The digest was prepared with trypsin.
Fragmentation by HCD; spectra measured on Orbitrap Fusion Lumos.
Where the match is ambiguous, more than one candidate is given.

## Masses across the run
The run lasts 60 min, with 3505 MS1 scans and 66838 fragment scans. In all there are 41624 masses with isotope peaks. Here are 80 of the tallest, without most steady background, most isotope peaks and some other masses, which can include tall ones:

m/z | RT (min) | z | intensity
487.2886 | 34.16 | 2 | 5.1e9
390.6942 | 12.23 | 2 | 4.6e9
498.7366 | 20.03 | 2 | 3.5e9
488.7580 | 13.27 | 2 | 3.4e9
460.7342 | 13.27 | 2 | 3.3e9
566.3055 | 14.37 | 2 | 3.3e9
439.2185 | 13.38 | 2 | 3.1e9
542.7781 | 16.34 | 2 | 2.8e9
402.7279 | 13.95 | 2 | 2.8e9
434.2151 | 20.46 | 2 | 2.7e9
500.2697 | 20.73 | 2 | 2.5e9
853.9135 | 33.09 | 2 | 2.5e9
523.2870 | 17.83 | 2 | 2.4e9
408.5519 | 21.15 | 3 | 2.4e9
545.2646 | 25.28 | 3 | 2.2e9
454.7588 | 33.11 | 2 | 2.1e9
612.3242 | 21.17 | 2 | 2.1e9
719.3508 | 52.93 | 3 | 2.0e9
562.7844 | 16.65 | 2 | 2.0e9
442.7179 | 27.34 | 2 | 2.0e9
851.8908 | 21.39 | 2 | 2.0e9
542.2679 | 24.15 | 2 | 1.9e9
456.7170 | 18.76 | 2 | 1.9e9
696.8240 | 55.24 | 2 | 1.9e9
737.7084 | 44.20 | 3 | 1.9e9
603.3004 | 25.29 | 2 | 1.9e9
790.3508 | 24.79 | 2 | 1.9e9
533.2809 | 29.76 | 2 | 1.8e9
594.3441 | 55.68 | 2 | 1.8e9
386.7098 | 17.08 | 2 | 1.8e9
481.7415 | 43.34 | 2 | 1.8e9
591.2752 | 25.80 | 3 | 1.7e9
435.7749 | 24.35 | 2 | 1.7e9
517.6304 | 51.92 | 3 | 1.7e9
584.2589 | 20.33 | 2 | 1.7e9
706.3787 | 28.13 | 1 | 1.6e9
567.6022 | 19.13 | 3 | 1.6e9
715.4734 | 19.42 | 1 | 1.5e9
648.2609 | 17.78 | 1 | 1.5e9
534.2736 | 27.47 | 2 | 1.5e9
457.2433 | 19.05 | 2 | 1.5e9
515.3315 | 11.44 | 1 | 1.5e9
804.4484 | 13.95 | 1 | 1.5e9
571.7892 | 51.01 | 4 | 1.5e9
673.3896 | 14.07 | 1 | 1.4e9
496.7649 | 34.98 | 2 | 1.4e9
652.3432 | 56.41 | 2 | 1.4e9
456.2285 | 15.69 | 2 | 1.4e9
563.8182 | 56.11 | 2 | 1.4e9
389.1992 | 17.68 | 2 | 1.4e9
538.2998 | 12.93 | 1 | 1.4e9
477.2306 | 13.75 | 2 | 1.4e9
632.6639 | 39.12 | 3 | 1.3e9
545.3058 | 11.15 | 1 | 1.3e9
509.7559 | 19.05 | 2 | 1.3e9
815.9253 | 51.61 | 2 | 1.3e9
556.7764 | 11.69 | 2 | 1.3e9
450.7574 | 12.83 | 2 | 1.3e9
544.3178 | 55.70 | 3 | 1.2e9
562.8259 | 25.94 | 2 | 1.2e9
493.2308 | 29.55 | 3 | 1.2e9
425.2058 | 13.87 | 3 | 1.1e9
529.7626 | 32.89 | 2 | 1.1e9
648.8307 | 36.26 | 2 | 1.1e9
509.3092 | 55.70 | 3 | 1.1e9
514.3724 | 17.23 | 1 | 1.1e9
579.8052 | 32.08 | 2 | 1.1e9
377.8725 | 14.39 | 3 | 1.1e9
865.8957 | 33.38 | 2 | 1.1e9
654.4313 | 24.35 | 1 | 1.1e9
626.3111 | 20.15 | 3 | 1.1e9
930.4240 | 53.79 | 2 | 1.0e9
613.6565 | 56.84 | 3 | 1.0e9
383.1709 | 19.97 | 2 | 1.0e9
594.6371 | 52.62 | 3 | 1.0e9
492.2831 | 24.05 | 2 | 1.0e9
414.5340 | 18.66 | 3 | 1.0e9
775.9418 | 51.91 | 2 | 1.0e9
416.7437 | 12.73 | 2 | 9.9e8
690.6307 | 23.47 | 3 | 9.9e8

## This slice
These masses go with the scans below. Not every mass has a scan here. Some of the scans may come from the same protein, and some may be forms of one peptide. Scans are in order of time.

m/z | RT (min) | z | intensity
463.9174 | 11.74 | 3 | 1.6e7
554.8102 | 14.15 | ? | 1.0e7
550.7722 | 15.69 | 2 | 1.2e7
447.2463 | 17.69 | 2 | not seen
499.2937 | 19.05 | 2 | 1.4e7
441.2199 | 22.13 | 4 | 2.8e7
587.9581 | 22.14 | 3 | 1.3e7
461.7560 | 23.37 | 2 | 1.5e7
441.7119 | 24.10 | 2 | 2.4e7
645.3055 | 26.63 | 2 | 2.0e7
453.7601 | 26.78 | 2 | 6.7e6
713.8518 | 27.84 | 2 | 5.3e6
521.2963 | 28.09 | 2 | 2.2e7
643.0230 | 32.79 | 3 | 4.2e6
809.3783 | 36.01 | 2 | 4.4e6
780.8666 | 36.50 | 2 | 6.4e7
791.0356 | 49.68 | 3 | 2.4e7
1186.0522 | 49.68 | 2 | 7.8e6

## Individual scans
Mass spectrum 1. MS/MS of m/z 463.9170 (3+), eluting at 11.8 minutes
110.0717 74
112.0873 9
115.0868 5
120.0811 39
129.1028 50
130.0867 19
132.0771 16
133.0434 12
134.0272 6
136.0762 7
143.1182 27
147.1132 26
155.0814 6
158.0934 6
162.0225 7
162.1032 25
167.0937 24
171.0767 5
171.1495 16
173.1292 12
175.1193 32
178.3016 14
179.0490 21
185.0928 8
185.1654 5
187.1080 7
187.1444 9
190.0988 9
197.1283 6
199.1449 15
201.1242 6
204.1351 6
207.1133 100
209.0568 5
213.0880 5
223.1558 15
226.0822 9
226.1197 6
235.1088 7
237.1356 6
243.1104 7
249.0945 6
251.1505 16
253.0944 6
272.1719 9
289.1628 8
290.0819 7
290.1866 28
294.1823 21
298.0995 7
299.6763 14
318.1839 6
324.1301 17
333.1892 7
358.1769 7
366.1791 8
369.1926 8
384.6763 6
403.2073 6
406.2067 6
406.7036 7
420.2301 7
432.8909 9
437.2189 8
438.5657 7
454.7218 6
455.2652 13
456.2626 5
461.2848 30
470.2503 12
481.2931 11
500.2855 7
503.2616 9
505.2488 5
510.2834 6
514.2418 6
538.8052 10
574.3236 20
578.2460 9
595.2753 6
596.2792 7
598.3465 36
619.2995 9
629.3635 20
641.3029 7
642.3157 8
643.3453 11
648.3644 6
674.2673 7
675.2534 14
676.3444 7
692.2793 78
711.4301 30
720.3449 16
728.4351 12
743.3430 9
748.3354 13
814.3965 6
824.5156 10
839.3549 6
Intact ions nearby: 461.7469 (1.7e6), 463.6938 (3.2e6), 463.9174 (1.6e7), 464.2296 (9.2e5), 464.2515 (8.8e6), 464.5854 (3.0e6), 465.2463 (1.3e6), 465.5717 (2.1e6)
Fragment assignments:
ion	m/z
y(1)	147.1132
y(4)	461.2848
y(5)	598.3465
y(5) 2+	299.6763
y(6)	711.4301
y(7)	824.5156
y(8) 2+	481.2931
y(9) 2+	538.8052
y(10) 2+	574.3236
b(2)	243.1104
y(1)-H2O	129.1028
y(1)-NH3	130.0867
b(2)-NH3	226.0822
int(ADH)	324.1301
int(DHL)	366.1791
int(ADHL)	437.2189
immonium H	110.0717
immonium R-NH3	112.0873
Best match: NQADHLIHGTRK (prob. 0.99)

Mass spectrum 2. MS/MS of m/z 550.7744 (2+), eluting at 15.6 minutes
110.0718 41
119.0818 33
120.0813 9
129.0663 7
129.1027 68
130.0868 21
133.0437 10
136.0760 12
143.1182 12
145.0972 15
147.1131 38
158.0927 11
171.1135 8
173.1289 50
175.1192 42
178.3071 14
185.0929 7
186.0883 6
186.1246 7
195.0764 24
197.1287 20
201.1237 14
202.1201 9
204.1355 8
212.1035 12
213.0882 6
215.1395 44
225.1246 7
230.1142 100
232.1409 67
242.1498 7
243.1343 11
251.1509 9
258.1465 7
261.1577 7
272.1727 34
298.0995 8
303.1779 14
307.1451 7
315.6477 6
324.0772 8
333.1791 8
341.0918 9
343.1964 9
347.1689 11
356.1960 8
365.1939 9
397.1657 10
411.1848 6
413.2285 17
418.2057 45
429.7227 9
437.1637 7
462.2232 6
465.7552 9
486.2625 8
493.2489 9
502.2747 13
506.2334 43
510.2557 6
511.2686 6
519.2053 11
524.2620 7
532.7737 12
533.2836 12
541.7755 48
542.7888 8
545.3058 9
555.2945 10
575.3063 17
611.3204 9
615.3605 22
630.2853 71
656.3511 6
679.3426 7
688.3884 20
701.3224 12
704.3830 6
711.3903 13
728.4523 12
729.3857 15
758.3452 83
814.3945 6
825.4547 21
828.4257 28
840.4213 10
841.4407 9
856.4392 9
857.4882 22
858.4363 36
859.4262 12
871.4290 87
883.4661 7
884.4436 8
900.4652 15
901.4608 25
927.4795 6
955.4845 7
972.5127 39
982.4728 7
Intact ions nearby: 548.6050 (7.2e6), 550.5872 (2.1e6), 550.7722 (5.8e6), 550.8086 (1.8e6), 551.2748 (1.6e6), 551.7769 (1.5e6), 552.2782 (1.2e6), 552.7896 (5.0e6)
Fragment assignments:
ion	m/z
y(1)	175.1192
y(2)	232.1409
y(3)	347.1689
y(4)	418.2057
y(6)	630.2853
y(6) 2+	315.6477
y(7)	701.3224
y(8)	758.3452
y(9)	871.4290
b(2)	230.1142
b(3)	343.1964
y(1)-NH3	158.0927
b(2)-H2O	212.1035
b(2)-NH3	213.0882
a(2)	202.1201
int(LGA)	242.1498
Best match: TQLGAPDAN(deam)GR (prob. 0.99)

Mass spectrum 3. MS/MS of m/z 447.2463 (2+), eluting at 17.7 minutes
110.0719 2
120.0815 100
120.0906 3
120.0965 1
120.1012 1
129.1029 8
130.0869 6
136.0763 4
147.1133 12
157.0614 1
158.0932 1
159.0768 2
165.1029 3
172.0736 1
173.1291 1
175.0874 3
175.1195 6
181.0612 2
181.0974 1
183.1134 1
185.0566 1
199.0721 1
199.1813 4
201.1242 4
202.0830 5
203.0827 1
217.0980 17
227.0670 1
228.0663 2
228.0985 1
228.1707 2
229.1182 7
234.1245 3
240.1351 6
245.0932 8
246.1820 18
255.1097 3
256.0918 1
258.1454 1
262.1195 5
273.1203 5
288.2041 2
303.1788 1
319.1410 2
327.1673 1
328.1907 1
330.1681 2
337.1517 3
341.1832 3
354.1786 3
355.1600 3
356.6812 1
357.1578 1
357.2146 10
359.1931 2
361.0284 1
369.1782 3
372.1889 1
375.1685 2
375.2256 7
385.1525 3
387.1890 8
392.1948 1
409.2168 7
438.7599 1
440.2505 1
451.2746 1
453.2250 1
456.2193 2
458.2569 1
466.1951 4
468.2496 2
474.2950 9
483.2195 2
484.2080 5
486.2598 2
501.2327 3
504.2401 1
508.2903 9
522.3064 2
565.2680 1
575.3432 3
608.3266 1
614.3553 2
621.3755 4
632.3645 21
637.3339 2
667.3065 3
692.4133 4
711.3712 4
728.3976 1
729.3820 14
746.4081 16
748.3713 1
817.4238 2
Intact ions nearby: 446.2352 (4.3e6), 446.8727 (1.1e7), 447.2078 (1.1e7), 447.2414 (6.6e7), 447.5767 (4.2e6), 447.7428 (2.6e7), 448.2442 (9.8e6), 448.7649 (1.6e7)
Fragment assignments:
ion	m/z
y(1)	175.1195
y(3)	409.2168
y(4)	508.2903
y(5)	621.3755
y(6)	692.4133
b(2)	202.0830
b(3)	273.1203
y(1)-NH3	158.0932
y(3)-NH3	392.1948
b(2)-NH3	185.0566
b(3)-H2O	255.1097
b(3)-NH3	256.0918
b(4)-NH3	369.1782
b(5)-NH3	468.2496
immonium Y	136.0763
Best match: SNAIVYAR (prob. 0.90)
Another precursor seems to contribute: FNGTVEVK (2+), giving y(1) 147.1133, y(2) 246.1820, b(2) 262.1195, b(3) 319.1410, y(3) 375.2256, y(4) 474.2950, y(5) 575.3432, y(6) 632.3645, y(7) 746.4081

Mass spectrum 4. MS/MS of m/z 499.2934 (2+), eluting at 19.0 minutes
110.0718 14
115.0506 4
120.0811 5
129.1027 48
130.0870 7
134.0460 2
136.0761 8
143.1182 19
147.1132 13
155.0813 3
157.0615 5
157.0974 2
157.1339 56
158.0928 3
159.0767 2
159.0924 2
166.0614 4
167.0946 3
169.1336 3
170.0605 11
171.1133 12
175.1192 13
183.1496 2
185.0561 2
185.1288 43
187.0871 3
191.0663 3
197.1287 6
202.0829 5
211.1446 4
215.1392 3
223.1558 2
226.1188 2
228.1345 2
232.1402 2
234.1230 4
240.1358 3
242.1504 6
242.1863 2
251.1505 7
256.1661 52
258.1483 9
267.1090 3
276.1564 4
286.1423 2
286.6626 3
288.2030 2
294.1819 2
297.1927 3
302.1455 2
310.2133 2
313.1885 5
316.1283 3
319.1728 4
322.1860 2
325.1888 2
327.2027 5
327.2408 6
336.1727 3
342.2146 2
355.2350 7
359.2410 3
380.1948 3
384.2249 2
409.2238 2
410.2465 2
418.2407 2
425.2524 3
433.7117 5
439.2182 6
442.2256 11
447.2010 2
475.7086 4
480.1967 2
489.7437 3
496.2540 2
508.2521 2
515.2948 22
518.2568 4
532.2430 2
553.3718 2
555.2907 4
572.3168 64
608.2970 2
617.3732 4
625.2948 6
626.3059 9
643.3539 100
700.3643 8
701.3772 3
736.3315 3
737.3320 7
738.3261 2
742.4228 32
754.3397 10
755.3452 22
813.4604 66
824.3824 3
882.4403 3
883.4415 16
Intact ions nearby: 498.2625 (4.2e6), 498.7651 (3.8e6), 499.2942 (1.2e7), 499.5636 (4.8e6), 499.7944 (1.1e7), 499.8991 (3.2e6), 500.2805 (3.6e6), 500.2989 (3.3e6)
Fragment assignments:
ion	m/z
y(1)	175.1192
y(2)	232.1402
y(3)	319.1728
y(4)	418.2407
y(5)	515.2948
y(5) 2+	258.1483
y(6)	572.3168
y(6) 2+	286.6626
y(7)	643.3539
y(8)	742.4228
y(9)	813.4604
b(2)	185.1288
b(3)	256.1661
b(4)	355.2350
y(1)-NH3	158.0928
y(3)-NH3	302.1455
y(6)-NH3	555.2907
a(2)	157.1339
a(4)	327.2408
int(AV-CO)	143.1182
int(GP)	155.0813
int(PV-CO)	169.1336
int(AV)	171.1133
int(PV)	197.1287
int(AGP)	226.1188
int(VAG)	228.1345
int(AVA)	242.1504
int(VAGP)	325.1888
Best match: AIAVAGPVSGR (prob. 0.99)

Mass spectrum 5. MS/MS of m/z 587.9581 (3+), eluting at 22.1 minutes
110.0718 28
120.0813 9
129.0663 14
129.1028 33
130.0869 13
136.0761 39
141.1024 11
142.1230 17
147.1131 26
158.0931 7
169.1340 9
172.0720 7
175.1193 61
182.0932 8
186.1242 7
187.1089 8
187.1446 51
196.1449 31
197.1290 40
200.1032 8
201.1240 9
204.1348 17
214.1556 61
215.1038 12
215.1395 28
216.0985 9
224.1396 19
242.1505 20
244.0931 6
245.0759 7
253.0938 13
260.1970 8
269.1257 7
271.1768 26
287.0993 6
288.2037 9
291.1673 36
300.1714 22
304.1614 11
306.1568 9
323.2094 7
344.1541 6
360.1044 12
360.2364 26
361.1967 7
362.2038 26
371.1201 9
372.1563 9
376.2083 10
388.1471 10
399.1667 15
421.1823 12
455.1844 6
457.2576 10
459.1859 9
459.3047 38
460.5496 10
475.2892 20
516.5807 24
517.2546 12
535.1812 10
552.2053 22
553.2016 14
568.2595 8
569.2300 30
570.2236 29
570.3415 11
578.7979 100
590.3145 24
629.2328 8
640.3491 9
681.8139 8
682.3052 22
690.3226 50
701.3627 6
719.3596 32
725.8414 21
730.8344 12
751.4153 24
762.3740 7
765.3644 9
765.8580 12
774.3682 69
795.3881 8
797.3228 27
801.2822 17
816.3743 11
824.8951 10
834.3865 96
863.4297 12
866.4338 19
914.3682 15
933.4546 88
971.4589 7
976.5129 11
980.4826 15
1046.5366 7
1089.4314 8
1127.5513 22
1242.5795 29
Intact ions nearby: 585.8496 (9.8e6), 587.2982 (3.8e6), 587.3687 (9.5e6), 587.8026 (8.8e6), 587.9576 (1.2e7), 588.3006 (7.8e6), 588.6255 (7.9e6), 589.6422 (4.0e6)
Fragment assignments:
ion	m/z
y(1)	175.1193
y(3)	360.2364
y(4)	459.3047
y(6)	751.4153
y(6) 2+	376.2083
y(7)	866.4338
y(8)	980.4826
y(9)	1127.5513
y(10)	1242.5795
y(11) 2+	690.3226
y(12) 2+	725.8414
y(13) 2+	774.3682
y(13) 3+	516.5807
y(14) 2+	824.8951
b(2)	215.1395
y(1)-NH3	158.0931
y(5)-H2O	570.3415
y(11)-NH3 2+	681.8139
y(13)-H2O 2+	765.3644
y(13)-NH3 2+	765.8580
y(14)-NH3 2+	816.3743
b(2)-H2O	197.1290
a(2)	187.1446
int(PAH)	306.1568
int(PAHD)	421.1823
immonium H	110.0718
immonium F	120.0813
immonium Y	136.0761
Best match: ITPAHDFNDYEVGKR (prob. 0.99)
Another precursor seems to contribute: QIVDEDLASGK (2+), giving y(1) 147.1131, y(2) 204.1348, b(2) 242.1505, y(3) 291.1673, y(4) 362.2038, y(5) 475.2892, y(6) 590.3145, y(7) 719.3596, y(8) 834.3865, y(9) 933.4546, y(10) 1046.5366

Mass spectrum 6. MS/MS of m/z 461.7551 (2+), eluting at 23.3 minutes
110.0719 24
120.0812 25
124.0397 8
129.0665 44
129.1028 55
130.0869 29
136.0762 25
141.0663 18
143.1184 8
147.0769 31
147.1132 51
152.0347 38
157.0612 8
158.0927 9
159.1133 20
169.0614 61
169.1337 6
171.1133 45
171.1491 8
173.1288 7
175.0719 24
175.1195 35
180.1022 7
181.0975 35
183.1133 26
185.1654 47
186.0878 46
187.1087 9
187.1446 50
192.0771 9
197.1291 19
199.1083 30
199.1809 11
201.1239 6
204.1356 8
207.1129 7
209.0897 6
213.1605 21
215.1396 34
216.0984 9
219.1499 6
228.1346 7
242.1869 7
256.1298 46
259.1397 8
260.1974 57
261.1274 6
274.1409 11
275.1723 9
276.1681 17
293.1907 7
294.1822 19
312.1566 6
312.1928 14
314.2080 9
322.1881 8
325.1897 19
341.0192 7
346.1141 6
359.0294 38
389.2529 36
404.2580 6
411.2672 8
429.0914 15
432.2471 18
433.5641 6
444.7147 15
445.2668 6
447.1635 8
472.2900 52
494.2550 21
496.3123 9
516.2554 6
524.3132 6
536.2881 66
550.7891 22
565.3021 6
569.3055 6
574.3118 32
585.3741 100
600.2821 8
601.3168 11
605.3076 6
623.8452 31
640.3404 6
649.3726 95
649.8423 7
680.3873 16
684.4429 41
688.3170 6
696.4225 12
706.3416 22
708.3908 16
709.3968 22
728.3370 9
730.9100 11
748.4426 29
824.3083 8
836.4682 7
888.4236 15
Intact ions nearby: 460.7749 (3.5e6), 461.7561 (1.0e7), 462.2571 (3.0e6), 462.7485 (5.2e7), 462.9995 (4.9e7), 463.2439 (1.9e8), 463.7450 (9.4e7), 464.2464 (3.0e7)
Fragment assignments:
ion	m/z
y(1)	175.1195
y(2)	276.1681
y(3)	389.2529
y(4)	536.2881
y(5)	649.3726
y(5) 2+	325.1897
y(6)	748.4426
b(2)	175.0719
b(3)	274.1409
y(1)-NH3	158.0927
y(2)-NH3	259.1397
y(4)-CH4SO	472.2900
y(5)-CH4SO	585.3741
y(5)-CH4SO 2+	293.1907
y(6)-CH4SO	684.4429
b(2)-H2O	157.0612
b(3)-H2O	256.1298
b(5)-H2O	516.2554
a(2)	147.0769
Best match: SSVLM(ox)ITR (prob. 0.99)

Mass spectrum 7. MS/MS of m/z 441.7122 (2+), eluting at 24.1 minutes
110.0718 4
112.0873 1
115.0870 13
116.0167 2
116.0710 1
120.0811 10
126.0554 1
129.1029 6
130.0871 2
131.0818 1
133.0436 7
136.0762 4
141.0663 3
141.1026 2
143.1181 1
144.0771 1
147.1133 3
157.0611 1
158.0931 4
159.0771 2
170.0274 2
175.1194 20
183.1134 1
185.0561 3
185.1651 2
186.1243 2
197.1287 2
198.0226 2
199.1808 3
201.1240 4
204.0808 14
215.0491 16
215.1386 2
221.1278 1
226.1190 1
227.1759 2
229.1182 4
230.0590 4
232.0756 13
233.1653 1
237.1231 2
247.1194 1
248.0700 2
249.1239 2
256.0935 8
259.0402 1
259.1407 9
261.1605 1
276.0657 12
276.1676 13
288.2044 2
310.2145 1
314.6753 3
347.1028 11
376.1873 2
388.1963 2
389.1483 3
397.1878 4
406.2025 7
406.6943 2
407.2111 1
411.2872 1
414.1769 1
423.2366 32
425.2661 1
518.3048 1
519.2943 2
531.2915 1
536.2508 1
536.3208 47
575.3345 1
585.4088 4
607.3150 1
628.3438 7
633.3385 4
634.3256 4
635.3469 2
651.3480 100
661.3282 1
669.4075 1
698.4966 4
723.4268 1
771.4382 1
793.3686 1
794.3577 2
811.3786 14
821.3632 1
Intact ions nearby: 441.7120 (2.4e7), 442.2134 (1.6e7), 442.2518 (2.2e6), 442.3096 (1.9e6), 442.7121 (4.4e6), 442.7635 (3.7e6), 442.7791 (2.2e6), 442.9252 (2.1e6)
Fragment assignments:
ion	m/z
y(1)	175.1194
y(2)	276.1676
y(3)	423.2366
y(4)	536.3208
y(5)	651.3480
y(6)	811.3786
b(2)	232.0756
b(3)	347.1028
y(1)-NH3	158.0931
y(2)-NH3	259.1407
y(4)-H2O	518.3048
y(4)-NH3	519.2943
y(5)-H2O	633.3385
y(5)-NH3	634.3256
y(6)-H2O	793.3686
y(6)-NH3	794.3577
y(6)-H2O 2+	397.1878
a(2)	204.0808
int(DL-CO)	201.1240
int(FT-CO)	221.1278
int(DL)	229.1182
int(LF-CO)	233.1653
int(C(cam)D-CO)	248.0700
int(FT)	249.1239
int(LF)	261.1605
int(C(cam)D)	276.0657
int(DLF)	376.1873
int(C(cam)DL)	389.1483
immonium R-NH3	112.0873
immonium F	120.0811
immonium C(cam)	133.0436
Best match: AC(cam)DLFTR (prob. 0.99)

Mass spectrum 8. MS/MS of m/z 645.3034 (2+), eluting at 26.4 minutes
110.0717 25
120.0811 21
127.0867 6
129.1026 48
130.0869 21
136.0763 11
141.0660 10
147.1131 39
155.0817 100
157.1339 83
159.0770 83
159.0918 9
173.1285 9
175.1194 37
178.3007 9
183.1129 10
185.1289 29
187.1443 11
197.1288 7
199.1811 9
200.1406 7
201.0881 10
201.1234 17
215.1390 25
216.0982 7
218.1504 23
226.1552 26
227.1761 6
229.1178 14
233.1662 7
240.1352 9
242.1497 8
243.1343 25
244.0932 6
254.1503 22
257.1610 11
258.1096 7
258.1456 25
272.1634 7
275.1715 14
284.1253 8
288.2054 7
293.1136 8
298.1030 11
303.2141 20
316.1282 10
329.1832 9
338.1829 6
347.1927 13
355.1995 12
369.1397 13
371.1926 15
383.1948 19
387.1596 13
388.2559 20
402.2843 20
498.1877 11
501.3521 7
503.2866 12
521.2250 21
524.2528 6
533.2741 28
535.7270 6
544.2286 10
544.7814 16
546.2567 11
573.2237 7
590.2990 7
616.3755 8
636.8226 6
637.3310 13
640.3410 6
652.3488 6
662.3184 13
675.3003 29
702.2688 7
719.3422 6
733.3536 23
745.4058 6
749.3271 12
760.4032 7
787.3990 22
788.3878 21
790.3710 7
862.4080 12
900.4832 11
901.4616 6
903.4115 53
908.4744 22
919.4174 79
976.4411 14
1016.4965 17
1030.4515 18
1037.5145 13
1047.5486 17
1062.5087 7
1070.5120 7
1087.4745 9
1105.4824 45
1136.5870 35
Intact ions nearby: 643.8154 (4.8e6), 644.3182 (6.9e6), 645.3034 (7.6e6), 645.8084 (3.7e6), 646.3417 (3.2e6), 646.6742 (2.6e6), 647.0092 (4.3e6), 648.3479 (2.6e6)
Fragment assignments:
ion	m/z
y(1)	147.1131
y(2)	218.1504
y(3)	347.1927
y(4)	533.2741
y(5)	662.3184
y(6)	733.3536
y(8)	919.4174
y(9)	1105.4824
b(2)	185.1289
b(3)	371.1926
y(1)-H2O	129.1026
y(1)-NH3	130.0869
y(2)-H2O	200.1406
y(2)-NH3	201.1234
y(3)-H2O	329.1832
y(9)-H2O	1087.4745
a(2)	157.1339
int(GEA)	258.1096
immonium W	159.0918
Best match: ALE(cam)GEAEWEAK (prob. 0.60) or ALEGE(cam)AEWEAK (prob. 0.10)
The peaks do not settle the modification site.

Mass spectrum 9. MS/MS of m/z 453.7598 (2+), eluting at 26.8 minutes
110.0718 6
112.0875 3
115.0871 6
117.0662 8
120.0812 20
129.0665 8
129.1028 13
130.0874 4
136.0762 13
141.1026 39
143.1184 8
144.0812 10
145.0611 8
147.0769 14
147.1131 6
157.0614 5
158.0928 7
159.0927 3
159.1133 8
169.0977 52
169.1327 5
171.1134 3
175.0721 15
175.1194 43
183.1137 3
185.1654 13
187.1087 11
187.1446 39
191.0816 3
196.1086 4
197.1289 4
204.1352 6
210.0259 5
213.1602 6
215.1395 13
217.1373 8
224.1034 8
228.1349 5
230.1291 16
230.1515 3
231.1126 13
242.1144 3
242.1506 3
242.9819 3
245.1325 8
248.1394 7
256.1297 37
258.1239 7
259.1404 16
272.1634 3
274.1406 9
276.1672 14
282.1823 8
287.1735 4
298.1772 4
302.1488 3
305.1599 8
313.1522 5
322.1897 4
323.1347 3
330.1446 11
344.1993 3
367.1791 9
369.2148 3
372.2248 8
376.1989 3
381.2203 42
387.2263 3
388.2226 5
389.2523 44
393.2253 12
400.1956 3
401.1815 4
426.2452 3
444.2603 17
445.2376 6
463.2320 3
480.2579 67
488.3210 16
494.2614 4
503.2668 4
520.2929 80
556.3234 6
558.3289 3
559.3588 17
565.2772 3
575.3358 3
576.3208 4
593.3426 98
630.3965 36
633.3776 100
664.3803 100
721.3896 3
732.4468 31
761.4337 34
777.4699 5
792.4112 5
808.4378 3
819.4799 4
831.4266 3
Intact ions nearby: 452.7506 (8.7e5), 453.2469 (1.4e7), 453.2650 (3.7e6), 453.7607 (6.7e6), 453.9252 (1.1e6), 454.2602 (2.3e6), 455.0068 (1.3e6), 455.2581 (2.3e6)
Compared with scan 6, this peptide measures about 15.99 Da lighter. Recurring here: that scan's b(2), b(3), y(1), y(2) and y(3). Moved by the same mass: scan 6's y(4) to 520.2929, y(5) to 633.3776, y(6) to 732.4468.
Fragment assignments:
ion	m/z
y(1)	175.1194
y(2)	276.1672
y(3)	389.2523
y(4)	520.2929
y(5)	633.3776
y(6)	732.4468
y(7)	819.4799
b(2)	175.0721
b(3)	274.1406
b(4)	387.2263
y(1)-NH3	158.0928
y(2)-NH3	259.1404
y(3)-NH3	372.2248
y(4)-NH3	503.2668
b(2)-H2O	157.0614
b(3)-H2O	256.1297
b(4)-H2O	369.2148
a(2)	147.0769
int(VLM)	344.1993
immonium R-NH3	112.0875
Best match: SSVLMITR (prob. 0.99)
Another precursor seems to contribute: QFAAVLTR (2+), giving y(4) 488.3210, y(5) 559.3588, y(6) 630.3965, y(7) 777.4699

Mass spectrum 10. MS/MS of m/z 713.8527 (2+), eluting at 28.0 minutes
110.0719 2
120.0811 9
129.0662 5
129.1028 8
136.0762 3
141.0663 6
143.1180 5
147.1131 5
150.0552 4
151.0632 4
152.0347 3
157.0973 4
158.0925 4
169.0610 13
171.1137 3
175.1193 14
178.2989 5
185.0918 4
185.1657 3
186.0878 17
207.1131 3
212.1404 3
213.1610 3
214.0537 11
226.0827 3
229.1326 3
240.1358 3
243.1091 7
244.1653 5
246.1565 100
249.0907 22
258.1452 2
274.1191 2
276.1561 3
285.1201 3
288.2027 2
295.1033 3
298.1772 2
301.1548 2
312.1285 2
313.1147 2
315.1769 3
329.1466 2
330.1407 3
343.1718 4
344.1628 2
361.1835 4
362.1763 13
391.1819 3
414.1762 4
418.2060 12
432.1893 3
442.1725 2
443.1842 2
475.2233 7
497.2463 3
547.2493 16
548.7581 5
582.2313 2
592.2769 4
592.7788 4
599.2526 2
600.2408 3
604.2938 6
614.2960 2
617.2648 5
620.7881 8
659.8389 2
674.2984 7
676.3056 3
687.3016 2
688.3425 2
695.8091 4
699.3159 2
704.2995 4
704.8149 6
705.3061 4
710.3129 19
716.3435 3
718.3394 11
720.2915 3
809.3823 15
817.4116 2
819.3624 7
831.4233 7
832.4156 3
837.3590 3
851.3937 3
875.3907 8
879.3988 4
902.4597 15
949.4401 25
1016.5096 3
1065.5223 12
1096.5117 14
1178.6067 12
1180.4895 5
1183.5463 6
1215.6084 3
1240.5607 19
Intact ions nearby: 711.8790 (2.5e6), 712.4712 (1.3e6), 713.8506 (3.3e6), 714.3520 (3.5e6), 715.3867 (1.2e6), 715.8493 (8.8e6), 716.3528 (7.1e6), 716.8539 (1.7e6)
Fragment assignments:
ion	m/z
y(1)	147.1131
y(2)	276.1561
y(3)	391.1819
y(6)	604.2938
y(7)	718.3394
y(8)	831.4233
y(9)	902.4597
y(10)	1065.5223
y(11)	1178.6067
b(2)	249.0907
b(3)	362.1763
y(1)-H2O	129.1028
y(2)-H2O	258.1452
b(2)-CH4SO	185.0918
b(3)-CH4SO	298.1772
b(3)-H2O	344.1628
immonium Y	136.0762
Best match: TM(ox)LYAINGGVDEK (prob. 0.99)

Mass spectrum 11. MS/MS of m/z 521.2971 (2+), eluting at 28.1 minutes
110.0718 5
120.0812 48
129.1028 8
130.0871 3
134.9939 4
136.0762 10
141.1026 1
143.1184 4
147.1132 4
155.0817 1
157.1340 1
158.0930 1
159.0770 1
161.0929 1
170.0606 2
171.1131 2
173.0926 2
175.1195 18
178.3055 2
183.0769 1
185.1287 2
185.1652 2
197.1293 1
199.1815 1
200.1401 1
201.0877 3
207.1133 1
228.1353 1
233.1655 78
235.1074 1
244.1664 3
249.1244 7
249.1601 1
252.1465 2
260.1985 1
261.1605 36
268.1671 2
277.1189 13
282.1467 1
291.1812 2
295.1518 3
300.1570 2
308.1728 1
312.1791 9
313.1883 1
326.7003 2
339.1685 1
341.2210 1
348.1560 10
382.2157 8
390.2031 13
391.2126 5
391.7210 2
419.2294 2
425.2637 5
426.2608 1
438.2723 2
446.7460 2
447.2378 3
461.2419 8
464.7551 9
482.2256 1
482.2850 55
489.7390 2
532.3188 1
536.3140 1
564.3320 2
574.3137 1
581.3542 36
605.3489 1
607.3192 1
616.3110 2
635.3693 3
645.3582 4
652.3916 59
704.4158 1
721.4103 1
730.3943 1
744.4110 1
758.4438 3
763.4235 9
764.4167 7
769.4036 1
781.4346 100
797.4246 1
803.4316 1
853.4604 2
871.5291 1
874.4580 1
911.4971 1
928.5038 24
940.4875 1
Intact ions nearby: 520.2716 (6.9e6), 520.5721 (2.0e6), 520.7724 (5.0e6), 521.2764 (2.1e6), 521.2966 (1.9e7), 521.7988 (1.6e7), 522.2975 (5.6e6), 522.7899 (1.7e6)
Fragment assignments:
ion	m/z
y(1)	175.1195
y(2)	312.1791
y(3)	425.2637
y(4)	482.2850
y(5)	581.3542
y(5) 2+	291.1812
y(6)	652.3916
y(6) 2+	326.7003
y(7)	781.4346
y(8)	928.5038
y(8) 2+	464.7551
b(2)	261.1605
b(3)	390.2031
b(4)	461.2419
y(1)-NH3	158.0930
y(2)-NH3	295.1518
y(5)-NH3	564.3320
y(6)-NH3	635.3693
y(7)-H2O	763.4235
y(7)-H2O 2+	382.2157
a(2)	233.1655
int(AV-CO)	143.1184
int(AV)	171.1131
int(EA-CO)	173.0926
int(EA-H2O)	183.0769
int(EA)	201.0877
int(AVG)	228.1353
int(FE-CO)	249.1244
int(FE)	277.1189
int(EAV-H2O)	282.1467
int(EAV)	300.1570
int(GLH)	308.1728
int(AVGL)	341.2210
int(FEA)	348.1560
immonium H	110.0718
immonium F	120.0812
Best match: LFEAVGLHR (prob. 0.99)

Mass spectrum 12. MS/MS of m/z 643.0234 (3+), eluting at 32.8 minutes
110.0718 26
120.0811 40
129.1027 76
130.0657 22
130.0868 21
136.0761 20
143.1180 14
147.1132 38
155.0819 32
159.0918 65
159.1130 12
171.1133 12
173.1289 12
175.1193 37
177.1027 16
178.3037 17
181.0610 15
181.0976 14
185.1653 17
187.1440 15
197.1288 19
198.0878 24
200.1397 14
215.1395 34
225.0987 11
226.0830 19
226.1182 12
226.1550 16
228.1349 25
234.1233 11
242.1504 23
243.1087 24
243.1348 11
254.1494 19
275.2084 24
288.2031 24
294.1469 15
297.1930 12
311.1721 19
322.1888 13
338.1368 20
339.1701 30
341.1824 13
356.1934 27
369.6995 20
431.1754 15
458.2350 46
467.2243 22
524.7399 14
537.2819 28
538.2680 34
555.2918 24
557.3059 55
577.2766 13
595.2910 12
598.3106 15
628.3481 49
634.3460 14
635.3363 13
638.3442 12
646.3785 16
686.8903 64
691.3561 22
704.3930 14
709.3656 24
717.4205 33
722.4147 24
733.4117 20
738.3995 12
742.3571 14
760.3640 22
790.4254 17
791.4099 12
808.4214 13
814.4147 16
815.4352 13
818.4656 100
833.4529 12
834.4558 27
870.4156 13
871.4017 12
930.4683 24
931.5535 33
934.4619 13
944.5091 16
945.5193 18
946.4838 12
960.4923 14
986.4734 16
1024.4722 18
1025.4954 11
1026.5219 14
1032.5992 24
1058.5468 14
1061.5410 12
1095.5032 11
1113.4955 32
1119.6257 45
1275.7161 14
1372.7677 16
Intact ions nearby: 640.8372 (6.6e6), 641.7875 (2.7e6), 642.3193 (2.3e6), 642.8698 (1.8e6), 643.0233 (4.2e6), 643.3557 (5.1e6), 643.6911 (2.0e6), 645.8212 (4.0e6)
Fragment assignments: nothing assigned
Best match: unidentified

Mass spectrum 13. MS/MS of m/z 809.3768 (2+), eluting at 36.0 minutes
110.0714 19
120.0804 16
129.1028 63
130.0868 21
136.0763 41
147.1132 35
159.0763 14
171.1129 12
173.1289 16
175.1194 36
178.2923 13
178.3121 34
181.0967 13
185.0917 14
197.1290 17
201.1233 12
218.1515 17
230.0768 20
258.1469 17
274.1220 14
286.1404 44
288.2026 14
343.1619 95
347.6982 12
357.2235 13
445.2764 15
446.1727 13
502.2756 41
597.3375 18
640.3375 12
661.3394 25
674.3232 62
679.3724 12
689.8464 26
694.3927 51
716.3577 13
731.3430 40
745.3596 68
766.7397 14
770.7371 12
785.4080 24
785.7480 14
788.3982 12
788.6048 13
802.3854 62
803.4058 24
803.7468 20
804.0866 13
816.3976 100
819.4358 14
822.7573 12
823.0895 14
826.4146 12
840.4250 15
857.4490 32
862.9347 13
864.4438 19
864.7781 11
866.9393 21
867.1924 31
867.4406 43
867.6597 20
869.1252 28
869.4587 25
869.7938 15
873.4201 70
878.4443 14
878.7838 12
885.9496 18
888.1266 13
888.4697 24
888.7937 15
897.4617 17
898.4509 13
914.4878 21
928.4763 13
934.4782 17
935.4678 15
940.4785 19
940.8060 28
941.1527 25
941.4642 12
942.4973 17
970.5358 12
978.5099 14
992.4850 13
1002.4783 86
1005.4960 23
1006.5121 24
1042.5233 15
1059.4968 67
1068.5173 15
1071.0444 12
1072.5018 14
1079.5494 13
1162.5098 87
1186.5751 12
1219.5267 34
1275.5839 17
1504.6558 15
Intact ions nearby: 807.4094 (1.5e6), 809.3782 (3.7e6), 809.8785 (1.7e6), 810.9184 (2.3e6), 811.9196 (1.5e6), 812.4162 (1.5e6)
Fragment assignments:
ion	m/z
y(1)	175.1194
y(4)	502.2756
y(6)	674.3232
y(7)	745.3596
y(8)	816.3976
y(9)	1002.4783
y(10)	1162.5098
y(11)	1275.5839
y(13)	1504.6558
b(2)	171.1129
b(3)	343.1619
int(D(cam)LC(cam))	446.1727
Best match: IGD(cam)LC(cam)WAAGDQQAR (prob. 0.65)

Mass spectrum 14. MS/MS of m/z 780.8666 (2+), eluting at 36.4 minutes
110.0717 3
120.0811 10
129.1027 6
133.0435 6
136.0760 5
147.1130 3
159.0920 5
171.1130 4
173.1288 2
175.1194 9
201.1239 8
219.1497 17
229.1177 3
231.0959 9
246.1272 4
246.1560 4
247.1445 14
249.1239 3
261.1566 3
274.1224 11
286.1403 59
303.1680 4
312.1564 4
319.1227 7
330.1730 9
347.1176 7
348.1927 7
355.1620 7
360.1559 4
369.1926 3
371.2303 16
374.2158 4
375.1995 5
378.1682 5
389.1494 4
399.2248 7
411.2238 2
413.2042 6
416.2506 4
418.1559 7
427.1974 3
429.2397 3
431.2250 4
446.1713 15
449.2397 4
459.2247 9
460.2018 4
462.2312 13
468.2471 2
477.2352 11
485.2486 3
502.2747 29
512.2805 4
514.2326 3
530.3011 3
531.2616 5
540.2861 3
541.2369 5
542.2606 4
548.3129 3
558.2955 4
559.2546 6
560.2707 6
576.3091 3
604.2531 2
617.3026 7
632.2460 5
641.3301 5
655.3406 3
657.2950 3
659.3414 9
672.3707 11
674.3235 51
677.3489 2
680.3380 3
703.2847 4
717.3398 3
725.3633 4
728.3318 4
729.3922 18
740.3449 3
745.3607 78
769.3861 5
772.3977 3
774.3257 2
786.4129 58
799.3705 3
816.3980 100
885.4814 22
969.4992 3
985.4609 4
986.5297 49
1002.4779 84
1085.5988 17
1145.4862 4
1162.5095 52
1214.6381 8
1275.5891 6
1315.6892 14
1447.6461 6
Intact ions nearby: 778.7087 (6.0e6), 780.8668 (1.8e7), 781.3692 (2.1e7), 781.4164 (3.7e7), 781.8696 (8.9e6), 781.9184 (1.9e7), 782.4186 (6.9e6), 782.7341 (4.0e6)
Fragment assignments:
ion	m/z
y(1)	175.1194
y(2)	246.1560
y(3)	374.2158
y(4)	502.2747
y(5)	617.3026
y(6)	674.3235
y(7)	745.3607
y(8)	816.3980
y(9)	1002.4779
y(10)	1162.5095
y(11)	1275.5891
y(13)	1447.6461
b(2)	171.1130
b(3)	286.1403
b(4)	399.2248
b(5)	559.2546
y(4)-NH3	485.2486
y(6)-NH3	657.2950
y(7)-NH3	728.3318
y(8)-NH3	799.3705
y(10)-NH3	1145.4862
a(4)	371.2303
a(5)	531.2616
int(DL-CO)	201.1239
int(DL)	229.1177
int(LC(cam)-CO)	246.1272
int(LC(cam))	274.1224
int(C(cam)W-CO)	319.1227
int(C(cam)W)	347.1176
int(DLC(cam))	389.1494
int(C(cam)WA)	418.1559
int(GDLC(cam))	446.1713
int(LC(cam)W)	460.2018
immonium C(cam)	133.0435
immonium W	159.0920
Best match: IGDLC(cam)WAAGDQQAR (prob. 0.99)
Another precursor seems to contribute: VFTEVTVGGPLSNNK (2+), giving y(1) 147.1130, b(2) 247.1445, y(2) 261.1566, b(3) 348.1927, y(3) 375.1995, y(4) 462.2312, b(4) 477.2352, y(6) 672.3707, b(6) 677.3489, y(7) 729.3922, y(8) 786.4129, y(9) 885.4814, y(10) 986.5297, y(11) 1085.5988, y(12) 1214.6381, y(13) 1315.6892

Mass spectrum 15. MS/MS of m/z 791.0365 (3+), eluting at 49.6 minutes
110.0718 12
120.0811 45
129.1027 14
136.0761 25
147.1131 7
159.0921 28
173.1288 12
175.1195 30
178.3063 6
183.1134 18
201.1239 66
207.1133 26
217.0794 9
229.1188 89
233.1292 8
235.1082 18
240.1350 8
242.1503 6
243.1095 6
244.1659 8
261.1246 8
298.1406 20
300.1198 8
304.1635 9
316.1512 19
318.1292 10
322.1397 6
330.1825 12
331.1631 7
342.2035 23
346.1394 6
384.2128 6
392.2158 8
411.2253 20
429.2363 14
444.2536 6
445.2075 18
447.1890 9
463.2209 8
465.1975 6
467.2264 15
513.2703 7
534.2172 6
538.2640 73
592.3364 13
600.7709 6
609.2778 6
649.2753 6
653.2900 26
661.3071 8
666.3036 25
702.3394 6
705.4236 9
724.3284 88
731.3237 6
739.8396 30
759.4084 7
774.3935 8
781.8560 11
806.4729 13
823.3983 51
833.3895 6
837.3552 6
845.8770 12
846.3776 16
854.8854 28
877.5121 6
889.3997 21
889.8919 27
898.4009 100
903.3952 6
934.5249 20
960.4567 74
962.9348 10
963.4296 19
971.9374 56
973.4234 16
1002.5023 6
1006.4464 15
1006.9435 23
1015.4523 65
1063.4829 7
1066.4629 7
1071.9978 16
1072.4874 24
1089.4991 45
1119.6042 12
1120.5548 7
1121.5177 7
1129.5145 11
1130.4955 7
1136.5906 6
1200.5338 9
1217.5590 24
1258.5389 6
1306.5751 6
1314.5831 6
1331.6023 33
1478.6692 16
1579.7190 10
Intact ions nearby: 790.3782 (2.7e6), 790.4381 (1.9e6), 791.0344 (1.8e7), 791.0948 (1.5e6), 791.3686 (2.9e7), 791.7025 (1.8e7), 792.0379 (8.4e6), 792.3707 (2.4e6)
Fragment assignments:
ion	m/z
y(1)	175.1195
y(2)	304.1635
y(3)	467.2264
y(4)	538.2640
y(5)	653.2900
y(6)	724.3284
y(7)	823.3983
y(8)	960.4567
y(9)	1089.4991
y(10)	1217.5590
y(10) 2+	609.2778
y(11)	1331.6023
y(11) 2+	666.3036
y(12)	1478.6692
y(12) 2+	739.8396
y(13)	1579.7190
y(14) 2+	854.8854
y(15) 2+	898.4009
y(16) 2+	971.9374
y(17) 2+	1015.4523
y(18) 2+	1071.9978
y(19) 2+	1129.5145
b(2)	229.1188
b(3)	342.2035
b(4)	429.2363
y(4)-NH3 2+	261.1246
y(10)-NH3	1200.5338
y(10)-NH3 2+	600.7709
y(11)-NH3	1314.5831
y(12)-NH3 2+	731.3237
y(13)-NH3 2+	781.8560
y(14)-H2O 2+	845.8770
y(14)-NH3 2+	846.3776
y(15)-H2O 2+	889.3997
y(15)-NH3 2+	889.8919
y(16)-H2O 2+	962.9348
y(16)-NH3 2+	963.4296
y(17)-H2O 2+	1006.4464
y(17)-NH3 2+	1006.9435
y(18)-NH3 2+	1063.4829
b(4)-H2O	411.2253
a(2)	201.1239
int(SF-CO)	207.1133
int(SF)	235.1082
int(NQ)	243.1095
int(DLS-H2O)	298.1406
int(SET-H2O)	300.1198
int(DLS)	316.1512
int(SET)	318.1292
int(SFS)	322.1397
int(DLSF)	463.2209
int(FSET)	465.1975
immonium H	110.0718
immonium F	120.0811
immonium Y	136.0761
Best match: LDLSFSETFNQEHVADAYER (prob. 0.99)

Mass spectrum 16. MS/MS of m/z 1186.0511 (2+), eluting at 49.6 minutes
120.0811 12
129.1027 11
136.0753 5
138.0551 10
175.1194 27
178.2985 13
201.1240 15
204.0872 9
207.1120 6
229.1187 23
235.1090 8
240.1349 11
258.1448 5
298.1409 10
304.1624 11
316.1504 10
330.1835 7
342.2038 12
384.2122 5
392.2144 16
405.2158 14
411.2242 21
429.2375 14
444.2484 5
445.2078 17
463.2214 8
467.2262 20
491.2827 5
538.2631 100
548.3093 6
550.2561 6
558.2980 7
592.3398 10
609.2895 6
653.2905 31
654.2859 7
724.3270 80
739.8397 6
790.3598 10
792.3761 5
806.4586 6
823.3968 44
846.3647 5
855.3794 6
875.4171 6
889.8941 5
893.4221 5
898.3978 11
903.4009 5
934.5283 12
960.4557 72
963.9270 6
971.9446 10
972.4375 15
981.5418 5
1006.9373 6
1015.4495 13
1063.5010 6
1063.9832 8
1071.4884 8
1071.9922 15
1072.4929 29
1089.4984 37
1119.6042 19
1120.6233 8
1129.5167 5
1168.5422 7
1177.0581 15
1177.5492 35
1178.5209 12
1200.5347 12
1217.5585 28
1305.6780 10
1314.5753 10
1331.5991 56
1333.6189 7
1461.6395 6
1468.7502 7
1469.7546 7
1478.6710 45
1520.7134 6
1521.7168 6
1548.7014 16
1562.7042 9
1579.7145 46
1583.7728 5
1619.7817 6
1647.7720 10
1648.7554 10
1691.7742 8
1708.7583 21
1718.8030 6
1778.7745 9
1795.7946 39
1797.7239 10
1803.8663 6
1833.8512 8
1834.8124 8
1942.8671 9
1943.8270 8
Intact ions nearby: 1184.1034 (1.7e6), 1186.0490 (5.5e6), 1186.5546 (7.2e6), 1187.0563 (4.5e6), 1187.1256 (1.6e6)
Same neutral mass as scan 15, in a different charge state and at about the same time. Recurring here: scan 15's y(11), y(12), y(12) 2+, y(13), y(15) 2+, y(17) 2+, y(18) 2+ and y(19) 2+.
Fragment assignments:
ion	m/z
y(1)	175.1194
y(2)	304.1624
y(3)	467.2262
y(4)	538.2631
y(5)	653.2905
y(6)	724.3270
y(7)	823.3968
y(8)	960.4557
y(9)	1089.4984
y(10)	1217.5585
y(11)	1331.5991
y(12)	1478.6710
y(12) 2+	739.8397
y(13)	1579.7145
y(13) 2+	790.3598
y(14)	1708.7583
y(15)	1795.7946
y(15) 2+	898.3978
y(16)	1942.8671
y(17) 2+	1015.4495
y(18) 2+	1071.9922
y(19) 2+	1129.5167
b(2)	229.1187
b(3)	342.2038
b(4)	429.2375
b(7)	792.3761
b(8)	893.4221
b(13)	1548.7014
b(14)	1647.7720
b(15)	1718.8030
y(9)-H2O	1071.4884
y(10)-NH3	1200.5347
y(11)-NH3	1314.5753
y(12)-NH3	1461.6395
y(13)-NH3	1562.7042
y(14)-NH3 2+	846.3647
y(15)-NH3	1778.7745
y(15)-NH3 2+	889.8941
y(17)-NH3 2+	1006.9373
b(4)-H2O	411.2242
b(5)-H2O	558.2980
b(8)-H2O	875.4171
a(2)	201.1240
a(13)	1520.7134
a(14)	1619.7817
int(SF-CO)	207.1120
int(SF)	235.1090
int(DLS-H2O)	298.1409
int(DLS)	316.1504
int(DLSF)	463.2214
immonium F	120.0811
immonium Y	136.0753
y(18) 2+ 13C	1072.4929
a(13) 13C	1521.7168
Best match: LDLSFSETFNQEHVADAYER (prob. 0.99)

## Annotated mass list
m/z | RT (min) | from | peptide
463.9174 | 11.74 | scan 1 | NQADHLIHGTRK
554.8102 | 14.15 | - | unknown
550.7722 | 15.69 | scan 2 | TQLGAPDAN(deam)GR
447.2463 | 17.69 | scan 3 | SNAIVYAR
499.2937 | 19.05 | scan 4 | AIAVAGPVSGR
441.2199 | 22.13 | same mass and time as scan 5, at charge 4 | ITPAHDFNDYEVGKR
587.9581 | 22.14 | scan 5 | ITPAHDFNDYEVGKR
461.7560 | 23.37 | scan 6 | SSVLM(ox)ITR
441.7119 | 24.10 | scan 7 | AC(cam)DLFTR
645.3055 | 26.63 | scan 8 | ALE(cam)GEAEWEAK (uncertain)
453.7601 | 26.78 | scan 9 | SSVLMITR
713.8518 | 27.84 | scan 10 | TM(ox)LYAINGGVDEK
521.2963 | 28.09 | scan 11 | LFEAVGLHR
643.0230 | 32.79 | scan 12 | unknown
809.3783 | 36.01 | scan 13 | IGD(cam)LC(cam)WAAGDQQAR (uncertain)
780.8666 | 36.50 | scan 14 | IGDLC(cam)WAAGDQQAR
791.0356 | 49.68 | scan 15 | LDLSFSETFNQEHVADAYER
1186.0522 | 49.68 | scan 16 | LDLSFSETFNQEHVADAYER